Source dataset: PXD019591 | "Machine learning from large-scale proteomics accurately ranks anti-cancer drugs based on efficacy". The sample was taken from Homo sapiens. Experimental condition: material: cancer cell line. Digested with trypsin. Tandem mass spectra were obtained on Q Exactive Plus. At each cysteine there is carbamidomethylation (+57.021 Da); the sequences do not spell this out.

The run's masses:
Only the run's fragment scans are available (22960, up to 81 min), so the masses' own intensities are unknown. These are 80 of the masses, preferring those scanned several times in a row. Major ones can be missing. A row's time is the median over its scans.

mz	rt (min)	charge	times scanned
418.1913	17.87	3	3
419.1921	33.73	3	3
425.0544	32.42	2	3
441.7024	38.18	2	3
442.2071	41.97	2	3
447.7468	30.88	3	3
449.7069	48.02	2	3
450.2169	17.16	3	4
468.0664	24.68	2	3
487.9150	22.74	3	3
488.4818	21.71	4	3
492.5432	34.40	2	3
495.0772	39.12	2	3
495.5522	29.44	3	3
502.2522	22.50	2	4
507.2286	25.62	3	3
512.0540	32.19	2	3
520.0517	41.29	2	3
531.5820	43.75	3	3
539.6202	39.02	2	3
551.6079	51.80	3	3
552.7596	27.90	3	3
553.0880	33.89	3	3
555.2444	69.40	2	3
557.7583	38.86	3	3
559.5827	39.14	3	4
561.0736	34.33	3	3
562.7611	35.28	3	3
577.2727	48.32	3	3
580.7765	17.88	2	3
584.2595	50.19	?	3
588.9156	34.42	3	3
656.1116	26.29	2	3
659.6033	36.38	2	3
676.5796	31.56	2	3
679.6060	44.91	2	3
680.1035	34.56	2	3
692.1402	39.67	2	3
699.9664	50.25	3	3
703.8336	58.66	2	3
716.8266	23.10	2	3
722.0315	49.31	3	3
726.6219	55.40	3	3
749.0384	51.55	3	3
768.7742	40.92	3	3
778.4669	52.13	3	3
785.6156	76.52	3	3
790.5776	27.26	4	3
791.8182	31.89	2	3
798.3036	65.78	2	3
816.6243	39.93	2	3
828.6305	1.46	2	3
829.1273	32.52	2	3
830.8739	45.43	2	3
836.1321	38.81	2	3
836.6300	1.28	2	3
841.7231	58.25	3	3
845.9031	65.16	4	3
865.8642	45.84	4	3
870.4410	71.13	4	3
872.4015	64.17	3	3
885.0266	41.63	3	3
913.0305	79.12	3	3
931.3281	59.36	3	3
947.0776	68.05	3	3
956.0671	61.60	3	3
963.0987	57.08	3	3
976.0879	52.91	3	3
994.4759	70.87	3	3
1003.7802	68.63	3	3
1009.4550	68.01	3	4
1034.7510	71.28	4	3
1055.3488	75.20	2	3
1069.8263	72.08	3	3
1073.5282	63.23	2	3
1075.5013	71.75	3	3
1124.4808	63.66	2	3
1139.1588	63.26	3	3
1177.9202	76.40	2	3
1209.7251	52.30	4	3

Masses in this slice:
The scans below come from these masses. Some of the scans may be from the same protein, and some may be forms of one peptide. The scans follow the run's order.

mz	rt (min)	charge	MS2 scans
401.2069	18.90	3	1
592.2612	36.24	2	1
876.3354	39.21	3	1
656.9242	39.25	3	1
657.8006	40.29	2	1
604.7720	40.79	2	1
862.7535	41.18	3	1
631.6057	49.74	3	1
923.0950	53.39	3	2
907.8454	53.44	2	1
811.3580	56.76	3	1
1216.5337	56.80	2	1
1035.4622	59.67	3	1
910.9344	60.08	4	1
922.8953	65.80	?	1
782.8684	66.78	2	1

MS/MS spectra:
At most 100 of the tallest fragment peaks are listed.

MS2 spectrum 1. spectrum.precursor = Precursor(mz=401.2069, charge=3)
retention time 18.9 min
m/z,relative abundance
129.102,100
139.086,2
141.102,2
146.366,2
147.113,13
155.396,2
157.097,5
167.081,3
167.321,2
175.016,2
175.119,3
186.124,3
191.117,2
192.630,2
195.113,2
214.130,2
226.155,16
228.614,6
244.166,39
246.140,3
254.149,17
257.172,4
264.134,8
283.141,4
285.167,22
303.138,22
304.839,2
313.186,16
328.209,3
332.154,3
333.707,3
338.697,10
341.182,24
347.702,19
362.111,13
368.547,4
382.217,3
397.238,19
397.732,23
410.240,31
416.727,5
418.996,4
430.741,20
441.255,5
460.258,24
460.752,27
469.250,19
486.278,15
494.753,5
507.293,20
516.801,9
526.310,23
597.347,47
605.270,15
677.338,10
Possible identities: {"AGRPSKPPS(+79.97)PK": "99%"}
From: TBC1 domain family member 14 (TBC1D14, Q9P2M4)
Assignments:
147.113: y1
244.166: y2
605.270: y5
303.138: y5++
285.167: b3
382.217: b4
469.250: b5
597.347: b6
347.702: b7++
129.102: y1-H2O
226.155: y2-H2O
313.186: y3-H3PO4
157.097: y3-H3PO4++
410.240: y4-H3PO4
507.293: y5-H3PO4
254.149: y5-H3PO4++
516.801: y10-H3PO4++
338.697: b7-H2O++
430.741: b9-H3PO4++
257.172: a3
441.255: a5
368.547: precursor-H3PO4+++
195.113: internal PP
214.130: internal GR
362.111: internal PPS(+79.97)

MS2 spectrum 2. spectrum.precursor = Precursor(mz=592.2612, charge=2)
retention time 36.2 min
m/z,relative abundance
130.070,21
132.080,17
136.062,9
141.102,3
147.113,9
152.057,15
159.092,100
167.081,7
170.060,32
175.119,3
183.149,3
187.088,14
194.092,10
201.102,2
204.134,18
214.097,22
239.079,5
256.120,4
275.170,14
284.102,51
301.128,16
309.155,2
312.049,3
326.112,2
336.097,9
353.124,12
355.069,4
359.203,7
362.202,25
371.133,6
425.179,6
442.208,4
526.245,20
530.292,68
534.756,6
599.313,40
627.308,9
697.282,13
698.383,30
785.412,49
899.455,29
Possible identities: {"WNSVS(+79.97)PASAGK": "99%"}
From: Protein LYRIC (MTDH, Q86UE4)
Assignments:
147.113: y1
204.134: y2
275.170: y3
362.202: y4
530.292: y6
697.282: y7
301.128: b2
599.313: y7-H3PO4
698.383: y8-H3PO4
785.412: y9-H3PO4
899.455: y10-H3PO4
284.102: b2-NH3
371.133: b3-NH3
336.097: internal S(+79.97)PA
159.092: immonium W

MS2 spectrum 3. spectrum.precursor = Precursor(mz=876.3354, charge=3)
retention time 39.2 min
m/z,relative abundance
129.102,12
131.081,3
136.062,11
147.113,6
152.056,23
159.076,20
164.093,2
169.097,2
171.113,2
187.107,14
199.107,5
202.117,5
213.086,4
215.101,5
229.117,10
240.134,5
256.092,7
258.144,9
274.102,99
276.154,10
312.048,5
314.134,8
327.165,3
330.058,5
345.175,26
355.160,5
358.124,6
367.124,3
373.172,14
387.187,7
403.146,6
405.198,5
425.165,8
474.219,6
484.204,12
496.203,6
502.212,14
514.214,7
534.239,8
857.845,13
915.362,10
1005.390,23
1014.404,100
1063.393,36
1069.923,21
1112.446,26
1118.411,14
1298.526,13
Possible identities: {"TGDVEPTDAESEWHS(+79.97)ENEEEEK": "98%"}
From: Nucleosome assembly protein 1-like 4 (NAP1L4, Q99733)
Assignments:
147.113: y1
276.154: y2
405.198: y3
534.239: y4
1063.393: y17++
159.076: b2
274.102: b3
373.172: b4
502.212: b5
129.102: y1-H2O
258.144: y2-H2O
387.187: y3-H2O
1112.446: y9-H3PO4
1298.526: y10-H3PO4
857.845: y14-H3PO4++
915.362: y15-H3PO4++
1014.404: y17-H3PO4++
256.092: b3-H2O
355.160: b4-H2O
484.204: b5-H2O
131.081: a2
345.175: a4
474.219: a5
171.113: internal PT-CO
187.107: internal DV-CO
199.107: internal PT
215.101: internal DV
229.117: internal VE
314.134: internal PTD
403.146: internal DAES
514.214: internal PTDAE

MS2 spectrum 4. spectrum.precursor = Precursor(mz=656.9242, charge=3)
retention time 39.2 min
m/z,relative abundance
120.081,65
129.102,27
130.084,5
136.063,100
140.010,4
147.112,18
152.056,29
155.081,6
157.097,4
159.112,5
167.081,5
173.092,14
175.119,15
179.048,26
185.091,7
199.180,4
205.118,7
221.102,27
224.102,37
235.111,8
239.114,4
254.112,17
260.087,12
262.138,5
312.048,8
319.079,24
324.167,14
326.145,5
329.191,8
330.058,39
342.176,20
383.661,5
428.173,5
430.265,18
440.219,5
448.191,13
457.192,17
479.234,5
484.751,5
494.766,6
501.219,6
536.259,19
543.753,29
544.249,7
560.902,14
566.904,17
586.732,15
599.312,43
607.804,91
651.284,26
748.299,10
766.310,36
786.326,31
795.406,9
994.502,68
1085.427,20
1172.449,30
Possible identities: {"ATS(+79.97)PSSSVSGDFDDGHHSV": "55%", "ATSPS(+79.97)SSVSGDFDDGHHSV": "20%", "ATSPSS(+79.97)SVSGDFDDGHHSV": "10%", "ATSPSSS(+79.97)VSGDFDDGHHSV": "10%"}
From: Protein polybromo-1 (PBRM1, Q86U86)
Assignments (top candidate):
205.118: y2
342.176: y3
479.234: y4
536.259: y5
651.284: y6
326.145: y6++
766.310: y7
383.661: y7++
457.192: y8++
1085.427: y10
1172.449: y11
586.732: y11++
173.092: b2
324.167: y3-H2O
748.299: y7-H2O
448.191: y8-H2O++
155.081: b2-H2O
260.087: internal SGD
120.081: immonium F

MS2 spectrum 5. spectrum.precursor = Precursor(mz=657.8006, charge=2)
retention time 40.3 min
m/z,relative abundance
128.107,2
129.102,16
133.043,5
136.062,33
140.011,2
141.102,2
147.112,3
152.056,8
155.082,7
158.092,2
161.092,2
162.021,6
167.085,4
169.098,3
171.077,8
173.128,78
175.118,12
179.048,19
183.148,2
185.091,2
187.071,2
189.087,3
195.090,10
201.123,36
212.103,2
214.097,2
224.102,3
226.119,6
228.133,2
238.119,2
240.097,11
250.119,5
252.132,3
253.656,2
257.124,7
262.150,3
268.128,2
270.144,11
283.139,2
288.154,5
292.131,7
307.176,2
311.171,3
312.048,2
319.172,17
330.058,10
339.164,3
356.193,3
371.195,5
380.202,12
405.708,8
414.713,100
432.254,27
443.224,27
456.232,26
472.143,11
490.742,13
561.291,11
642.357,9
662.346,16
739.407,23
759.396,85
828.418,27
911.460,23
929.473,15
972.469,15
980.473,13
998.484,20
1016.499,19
Possible identities: {"SLSTS(+79.97)PTELGSR": "99%"}
From: Protein PRRC2B (PRRC2B, Q5JSZ5)
Assignments:
175.118: y1
262.150: y2
319.172: y3
432.254: y4
662.346: y6
759.396: y7
380.202: y7++
201.123: b2
288.154: b3
158.092: y1-NH3
828.418: y8-H3PO4
414.713: y8-H3PO4++
929.473: y9-H3PO4
1016.499: y10-H3PO4
270.144: b3-H2O
371.195: b4-H2O
173.128: a2
161.092: internal ST-CO
171.077: internal ST-H2O
189.087: internal ST

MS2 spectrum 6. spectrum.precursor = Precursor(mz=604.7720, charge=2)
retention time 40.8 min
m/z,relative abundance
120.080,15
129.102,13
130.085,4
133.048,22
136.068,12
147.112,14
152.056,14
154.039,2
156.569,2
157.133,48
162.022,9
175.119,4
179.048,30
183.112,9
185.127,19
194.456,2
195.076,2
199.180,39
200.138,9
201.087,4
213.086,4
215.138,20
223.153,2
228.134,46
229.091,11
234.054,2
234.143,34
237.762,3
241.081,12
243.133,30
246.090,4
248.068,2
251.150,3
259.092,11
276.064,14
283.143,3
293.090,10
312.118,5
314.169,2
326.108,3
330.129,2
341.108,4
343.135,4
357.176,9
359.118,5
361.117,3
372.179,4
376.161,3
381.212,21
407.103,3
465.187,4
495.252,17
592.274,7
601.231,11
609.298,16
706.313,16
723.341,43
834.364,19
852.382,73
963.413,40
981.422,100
Possible identities: unidentified

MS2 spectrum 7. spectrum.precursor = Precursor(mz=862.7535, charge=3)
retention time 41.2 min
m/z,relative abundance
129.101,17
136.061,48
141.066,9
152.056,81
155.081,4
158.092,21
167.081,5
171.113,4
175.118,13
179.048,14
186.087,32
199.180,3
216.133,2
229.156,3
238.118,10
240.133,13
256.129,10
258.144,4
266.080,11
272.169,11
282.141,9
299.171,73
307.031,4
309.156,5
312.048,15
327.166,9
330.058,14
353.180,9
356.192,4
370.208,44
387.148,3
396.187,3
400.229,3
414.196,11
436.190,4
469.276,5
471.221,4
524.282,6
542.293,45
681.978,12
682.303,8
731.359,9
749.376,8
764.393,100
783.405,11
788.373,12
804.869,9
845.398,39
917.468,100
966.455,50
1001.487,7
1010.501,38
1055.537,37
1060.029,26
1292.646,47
Possible identities: {"NALAVGEPGTASKPAS(+79.97)PIGGPTQEEK": "90%"}
From: E1A-binding protein p400 (EP400, Q96L91)
Assignments:
731.359: y6
788.373: y7
845.398: y8
1055.537: y10
966.455: y19++
186.087: b2
299.171: b3
370.208: b4
469.276: b5
129.101: y1-H2O
258.144: y2-H2O
414.196: y8-H2O++
1292.646: y13-H3PO4
917.468: y19-H3PO4++
1010.501: y21-H3PO4++
1060.029: y22-H3PO4++
282.141: b3-NH3
353.180: b4-NH3
158.092: a2
155.081: internal PG
171.113: internal AV
216.133: internal SK
238.118: internal PGT-H2O
256.129: internal PGT
309.156: internal PTQ-H2O
327.166: internal PTQ
387.148: internal QEE
542.293: internal PGTASK

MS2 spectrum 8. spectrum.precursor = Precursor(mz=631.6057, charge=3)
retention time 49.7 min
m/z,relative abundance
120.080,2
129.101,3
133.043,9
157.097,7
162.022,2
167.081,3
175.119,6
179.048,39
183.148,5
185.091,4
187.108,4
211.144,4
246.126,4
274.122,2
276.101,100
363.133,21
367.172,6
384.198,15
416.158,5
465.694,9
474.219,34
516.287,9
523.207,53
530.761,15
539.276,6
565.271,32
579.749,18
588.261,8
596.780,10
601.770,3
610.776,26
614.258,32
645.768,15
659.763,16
Possible identities: {"RSAS(+79.97)PHDVDLCLVSPC": "85%", "RS(+79.97)ASPHDVDLCLVSPC": "15%"}
From: Microtubule-associated protein 1S (MAP1S, Q66K74)
Assignments (top candidate):
179.048: y1
276.101: y2
363.133: y3
416.158: b7++
465.694: b8++
523.207: b9++
579.749: b10++
659.763: b11++
384.198: b4-H3PO4
367.172: b7-H3PO4++
474.219: b9-H3PO4++
530.761: b10-H3PO4++
610.776: b11-H3PO4++
157.097: internal SP-CO
167.081: internal SP-H2O
185.091: internal SP
187.108: internal VS
246.126: internal LC-CO
274.122: internal LC
133.043: immonium C(cam)

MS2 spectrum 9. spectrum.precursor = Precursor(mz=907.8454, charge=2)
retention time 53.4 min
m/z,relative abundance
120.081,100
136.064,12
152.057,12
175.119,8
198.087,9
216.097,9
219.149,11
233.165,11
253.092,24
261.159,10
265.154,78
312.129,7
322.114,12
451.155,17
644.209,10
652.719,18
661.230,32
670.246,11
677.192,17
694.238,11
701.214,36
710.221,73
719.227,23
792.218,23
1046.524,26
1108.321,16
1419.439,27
Possible identities: {"HDS(+79.97)EQDNSDNNTIFV": "99%"}
From: RNA-binding protein FUS (FUS, P35637)
Assignments:
265.154: y2
253.092: b2
677.192: b5
792.218: b6
1108.321: b9
719.227: b12++
322.114: b3-H3PO4
451.155: b4-H3PO4
694.238: b6-H3PO4
1419.439: b12-H2O
670.246: b12-H3PO4++
710.221: b12-H2O++
198.087: internal NT-H2O
216.097: internal NT
233.165: internal IF-CO
261.159: internal IF
120.081: immonium F

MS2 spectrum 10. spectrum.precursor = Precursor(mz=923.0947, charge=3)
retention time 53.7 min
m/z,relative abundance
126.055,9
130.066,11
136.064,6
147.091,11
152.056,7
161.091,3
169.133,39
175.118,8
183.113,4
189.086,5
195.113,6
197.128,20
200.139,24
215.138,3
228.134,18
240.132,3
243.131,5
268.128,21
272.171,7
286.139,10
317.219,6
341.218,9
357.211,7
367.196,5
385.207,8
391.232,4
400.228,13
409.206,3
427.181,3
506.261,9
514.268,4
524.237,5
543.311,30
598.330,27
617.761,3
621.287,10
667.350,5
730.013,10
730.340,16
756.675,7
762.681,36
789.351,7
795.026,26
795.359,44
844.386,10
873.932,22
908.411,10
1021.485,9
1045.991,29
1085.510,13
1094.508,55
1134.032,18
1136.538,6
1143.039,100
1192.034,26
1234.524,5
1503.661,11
Possible identities: {"STPVPPPVDDTWLQSASSHS(+79.97)PTPQR": "80%"}
From: Dynamin-2 (DNM2, P50570), if the peptide is right
Assignments:
175.118: y1
400.228: y3
598.330: y5
1234.524: y11
617.761: y11++
1192.034: y21++
189.086: b2
286.139: b3
385.207: b4
667.350: y6-H3PO4
1136.538: y11-H3PO4
1045.991: y19-H3PO4++
1143.039: y21-H3PO4++
268.128: b3-H2O
367.196: b4-H2O
161.091: a2
357.211: a4
391.232: internal PVPP
409.206: internal PPVD
427.181: internal PVDD
506.261: internal PPPVD
524.237: internal PPVDD
621.287: internal PPPVDD

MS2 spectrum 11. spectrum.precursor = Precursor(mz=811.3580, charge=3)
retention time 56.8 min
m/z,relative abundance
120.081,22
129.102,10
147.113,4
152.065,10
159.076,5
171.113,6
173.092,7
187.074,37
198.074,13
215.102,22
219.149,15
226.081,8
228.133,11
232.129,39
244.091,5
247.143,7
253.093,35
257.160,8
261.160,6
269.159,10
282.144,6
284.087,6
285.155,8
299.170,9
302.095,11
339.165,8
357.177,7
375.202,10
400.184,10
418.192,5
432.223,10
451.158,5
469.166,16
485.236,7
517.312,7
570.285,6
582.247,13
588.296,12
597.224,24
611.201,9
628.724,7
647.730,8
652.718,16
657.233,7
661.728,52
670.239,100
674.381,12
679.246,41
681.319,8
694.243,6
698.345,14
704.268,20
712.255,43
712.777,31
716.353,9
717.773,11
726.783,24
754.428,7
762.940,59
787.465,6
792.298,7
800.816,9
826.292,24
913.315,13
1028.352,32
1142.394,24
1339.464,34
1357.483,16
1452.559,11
Possible identities: {"HDSEQDNSDNNTIFVQGLGENV": "99%"}
From: RNA-binding protein FUS (FUS, P35637)
Assignments:
232.129: y2
418.192: y4
588.296: y6
716.353: y7
253.093: b2
469.166: b4
597.224: b5
712.255: b6
826.292: b7
1028.352: b9
1142.394: b10
628.724: b11++
1357.483: b12
679.246: b12++
215.102: y2-NH3
400.184: y4-H2O
570.285: y6-H2O
698.345: y7-H2O
451.158: b4-H2O
226.081: b4-H2O++
694.243: b6-H2O
1339.464: b12-H2O
670.239: b12-H2O++
1452.559: b13-H2O
726.783: b13-H2O++
800.816: b14-NH3++
171.113: internal GL
219.149: internal FV-CO
228.133: internal VQ
244.091: internal QD
247.143: internal FV
261.160: internal IF
285.155: internal VQG
299.170: internal QGL
357.177: internal GLGE
375.202: internal FVQ
432.223: internal FVQG
120.081: immonium F

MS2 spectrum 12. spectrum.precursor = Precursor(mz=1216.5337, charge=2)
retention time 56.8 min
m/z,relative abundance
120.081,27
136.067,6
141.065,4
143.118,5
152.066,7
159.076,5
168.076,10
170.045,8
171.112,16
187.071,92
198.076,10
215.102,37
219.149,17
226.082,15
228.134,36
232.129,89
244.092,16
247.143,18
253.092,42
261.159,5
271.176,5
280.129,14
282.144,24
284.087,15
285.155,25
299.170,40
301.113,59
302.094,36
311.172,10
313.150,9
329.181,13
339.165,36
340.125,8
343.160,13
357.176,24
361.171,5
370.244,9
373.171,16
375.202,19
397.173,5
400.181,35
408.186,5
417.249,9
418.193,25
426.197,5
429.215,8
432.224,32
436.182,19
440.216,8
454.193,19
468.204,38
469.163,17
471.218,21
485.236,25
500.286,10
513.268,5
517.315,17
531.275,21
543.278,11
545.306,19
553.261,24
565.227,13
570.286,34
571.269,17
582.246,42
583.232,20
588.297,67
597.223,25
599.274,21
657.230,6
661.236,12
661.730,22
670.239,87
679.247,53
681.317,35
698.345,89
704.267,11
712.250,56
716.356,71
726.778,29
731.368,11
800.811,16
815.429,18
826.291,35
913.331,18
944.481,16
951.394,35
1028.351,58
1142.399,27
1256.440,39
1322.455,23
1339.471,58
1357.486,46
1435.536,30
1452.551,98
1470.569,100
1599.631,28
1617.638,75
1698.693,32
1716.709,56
The same neutral mass as scan 11, at another charge and at about the same time. The peaks in common include that scan's b9, b10, b12, b12++, y2, y4, y6 and y7.
Possible identities: {"HDSEQDNSDNNTIFVQGLGENV": "99%"}
From: RNA-binding protein FUS (FUS, P35637)
Assignments:
232.129: y2
361.171: y3
418.193: y4
531.275: y5
588.297: y6
716.356: y7
815.429: y8
253.092: b2
340.125: b3
469.163: b4
597.223: b5
712.250: b6
826.291: b7
913.331: b8
1028.351: b9
1142.399: b10
1256.440: b11
1357.486: b12
679.247: b12++
1470.569: b13
1617.638: b14
1716.709: b15
951.394: b17++
215.102: y2-NH3
343.160: y3-H2O
400.181: y4-H2O
513.268: y5-H2O
570.286: y6-H2O
571.269: y6-NH3
698.345: y7-H2O
944.481: y9-H2O
1339.471: b12-H2O
670.239: b12-H2O++
1452.551: b13-H2O
726.778: b13-H2O++
1599.631: b14-H2O
800.811: b14-NH3++
1698.693: b15-H2O
143.118: internal GL-CO
159.076: internal GE-CO
171.112: internal GL
187.071: internal GE
219.149: internal FV-CO
228.134: internal VQ
244.092: internal QD
247.143: internal FV
261.159: internal IF
285.155: internal VQG
299.170: internal QGL
301.113: internal GEN
311.172: internal NTI-H2O
329.181: internal NTI
357.176: internal GLGE
375.202: internal FVQ
432.224: internal FVQG
120.081: immonium F

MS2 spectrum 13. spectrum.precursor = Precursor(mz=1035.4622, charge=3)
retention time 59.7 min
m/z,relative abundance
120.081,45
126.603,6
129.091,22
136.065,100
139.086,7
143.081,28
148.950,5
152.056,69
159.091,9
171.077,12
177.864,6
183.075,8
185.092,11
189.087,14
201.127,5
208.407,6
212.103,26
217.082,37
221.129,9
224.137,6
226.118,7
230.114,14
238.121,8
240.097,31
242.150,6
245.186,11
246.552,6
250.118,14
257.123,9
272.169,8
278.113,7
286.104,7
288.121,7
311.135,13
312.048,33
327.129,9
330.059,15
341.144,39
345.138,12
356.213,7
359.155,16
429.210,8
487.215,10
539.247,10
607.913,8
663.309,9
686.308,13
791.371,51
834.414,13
Possible identities: {"AASEQQADTSGGDS(+79.97)PKDESKPPFSYAQLI": "25%", "AASEQQADTSGGDSPKDESKPPFSY(+79.97)AQLI": "10%", "AASEQQADTSGGDSPKDESKPPFS(+79.97)YAQLI": "10%", "AASEQQADTSGGDSPKDES(+79.97)KPPFSYAQLI": "10%"}
From: Forkhead box protein K1 (FOXK1, P85037), if the peptide is right
Assignments (top candidate):
245.186: y2
143.081: b2
230.114: b3
359.155: b4
487.215: b5
686.308: b7
212.103: b3-H2O
341.144: b4-H2O
288.121: internal ASE
327.129: internal SEQ-H2O
345.138: internal SEQ
429.210: internal PPFS
663.309: internal PPFSYA
120.081: immonium F

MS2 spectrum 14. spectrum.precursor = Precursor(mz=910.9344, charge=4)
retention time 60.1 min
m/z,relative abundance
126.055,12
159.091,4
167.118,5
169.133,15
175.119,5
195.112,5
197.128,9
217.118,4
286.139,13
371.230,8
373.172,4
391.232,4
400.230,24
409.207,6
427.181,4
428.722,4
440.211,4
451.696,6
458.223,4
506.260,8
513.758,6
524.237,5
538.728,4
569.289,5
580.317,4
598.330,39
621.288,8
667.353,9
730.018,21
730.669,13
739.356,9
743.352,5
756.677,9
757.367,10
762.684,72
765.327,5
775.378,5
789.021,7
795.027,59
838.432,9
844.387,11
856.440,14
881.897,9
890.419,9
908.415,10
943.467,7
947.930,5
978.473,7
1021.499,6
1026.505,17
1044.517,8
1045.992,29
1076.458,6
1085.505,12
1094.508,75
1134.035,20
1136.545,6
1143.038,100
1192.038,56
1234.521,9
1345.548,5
Possible identities: {"IGDISTSTVSTPVPPPVDDTWLQSASSHS(+79.97)PTPQR": "85%"}
From: Dynamin-2 (DNM2, P50570)
Assignments:
175.119: y1
400.230: y3
598.330: y5
765.327: y6
451.696: y7++
1076.458: y9
538.728: y9++
1234.521: y11
881.897: y15++
1192.038: y21++
795.027: y21+++
286.139: b3
775.378: b8
580.317: y5-H2O
667.353: y6-H3PO4
978.473: y9-H3PO4
1136.545: y11-H3PO4
1345.548: y12-NH3
890.419: y16-H3PO4++
947.930: y17-H3PO4++
1045.992: y19-H3PO4++
1143.038: y21-H3PO4++
569.289: b6-H2O
757.367: b8-H2O
856.440: b9-H2O
943.467: b10-H2O
1044.517: b11-H2O
167.118: internal PP-CO
169.133: internal PV-CO
195.112: internal PP
197.128: internal PV
373.172: internal GDIS
391.232: internal PVPP
409.207: internal PPVD
427.181: internal PVDD
506.260: internal PPPVD
524.237: internal PPVDD
621.288: internal PPPVDD
159.091: immonium W

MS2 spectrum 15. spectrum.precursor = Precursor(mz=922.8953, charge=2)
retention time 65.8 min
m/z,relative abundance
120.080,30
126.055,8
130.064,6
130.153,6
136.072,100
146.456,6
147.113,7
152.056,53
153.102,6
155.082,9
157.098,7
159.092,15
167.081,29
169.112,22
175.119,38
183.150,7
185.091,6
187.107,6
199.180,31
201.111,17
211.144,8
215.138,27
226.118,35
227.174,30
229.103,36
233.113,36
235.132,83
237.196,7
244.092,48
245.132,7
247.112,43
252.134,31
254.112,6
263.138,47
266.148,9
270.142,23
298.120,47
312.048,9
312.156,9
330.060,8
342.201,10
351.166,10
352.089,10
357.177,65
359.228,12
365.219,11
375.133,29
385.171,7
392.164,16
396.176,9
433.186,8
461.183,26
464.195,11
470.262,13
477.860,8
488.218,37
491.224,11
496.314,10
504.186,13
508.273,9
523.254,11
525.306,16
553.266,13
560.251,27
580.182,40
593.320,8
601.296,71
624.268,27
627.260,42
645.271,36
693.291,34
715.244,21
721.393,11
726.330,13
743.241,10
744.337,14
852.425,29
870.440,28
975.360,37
Possible identities: {"ILDQMPATPSS(+79.97)PMYVD": "95%"}
From: Dual specificity mitogen-activated protein kinase kinase 4 (MAP2K4, P45985)
Assignments:
233.113: y2
396.176: y3
624.268: y5
975.360: y8
227.174: b2
342.201: b3
470.262: b4
601.296: b5
870.440: b8
693.291: y6-H3PO4
852.425: b8-H2O
199.180: a2
252.134: internal PAT-H2O
270.142: internal PAT
352.089: internal PSS(+79.97)
357.177: internal LDQ
375.133: internal DQM
392.164: internal PMY
488.218: internal LDQM
580.182: internal PSS(+79.97)PM
743.241: internal PSS(+79.97)PMY

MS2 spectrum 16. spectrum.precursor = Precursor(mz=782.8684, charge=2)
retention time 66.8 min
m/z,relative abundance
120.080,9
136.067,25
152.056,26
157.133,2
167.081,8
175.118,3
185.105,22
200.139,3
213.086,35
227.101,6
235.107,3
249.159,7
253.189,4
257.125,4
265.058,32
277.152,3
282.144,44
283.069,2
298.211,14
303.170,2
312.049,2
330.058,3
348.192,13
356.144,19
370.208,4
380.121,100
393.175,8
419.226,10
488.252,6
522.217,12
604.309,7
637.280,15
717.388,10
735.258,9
Possible identities: {"LALYAGQLPEEPS(+79.97)P": "90%"}
From: Tyrosine-protein phosphatase non-receptor type 7 (PTPN7, P35236)
Assignments:
283.069: y2
380.121: y3
735.258: y6
298.211: b3
717.388: b7
265.058: y2-H2O
282.144: y3-H3PO4
637.280: y6-H3PO4
157.133: a2
227.101: internal PE
235.107: internal YA
249.159: internal LY-CO
257.125: internal AGQ
277.152: internal LY
348.192: internal ALY
356.144: internal PEE
370.208: internal AGQL
419.226: internal ALYA

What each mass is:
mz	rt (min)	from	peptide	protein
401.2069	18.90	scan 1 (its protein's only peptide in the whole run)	AGRPSKPPS(+79.97)PK	TBC1D14 (rests on one peptide)
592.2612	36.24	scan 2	WNSVS(+79.97)PASAGK	MTDH
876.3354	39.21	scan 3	TGDVEPTDAESEWHS(+79.97)ENEEEEK	NAP1L4
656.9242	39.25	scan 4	ATS(+79.97)PSSSVSGDFDDGHHSV (site uncertain)	PBRM1
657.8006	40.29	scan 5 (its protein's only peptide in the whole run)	SLSTS(+79.97)PTELGSR	PRRC2B (rests on one peptide)
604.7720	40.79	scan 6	no label	-
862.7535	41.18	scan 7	NALAVGEPGTASKPAS(+79.97)PIGGPTQEEK	EP400
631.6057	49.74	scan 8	RSAS(+79.97)PHDVDLCLVSPC (site uncertain)	MAP1S
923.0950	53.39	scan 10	STPVPPPVDDTWLQSASSHS(+79.97)PTPQR (uncertain)	DNM2, if the peptide is right
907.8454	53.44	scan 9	HDS(+79.97)EQDNSDNNTIFV	FUS
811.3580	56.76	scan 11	HDSEQDNSDNNTIFVQGLGENV	FUS
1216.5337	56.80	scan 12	HDSEQDNSDNNTIFVQGLGENV	FUS
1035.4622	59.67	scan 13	AASEQQADTSGGDS(+79.97)PKDESKPPFSYAQLI (only a guess)	FOXK1, if the peptide is right
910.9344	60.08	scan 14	IGDISTSTVSTPVPPPVDDTWLQSASSHS(+79.97)PTPQR	DNM2
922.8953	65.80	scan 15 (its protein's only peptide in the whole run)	ILDQMPATPSS(+79.97)PMYVD	MAP2K4 (rests on one peptide)
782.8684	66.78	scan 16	LALYAGQLPEEPS(+79.97)P	PTPN7

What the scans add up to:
- Scans 9, 11 and 12: 2 peptides of RNA-binding protein FUS (FUS, P35637). These scans cover residues 275-296 of its 526 residues.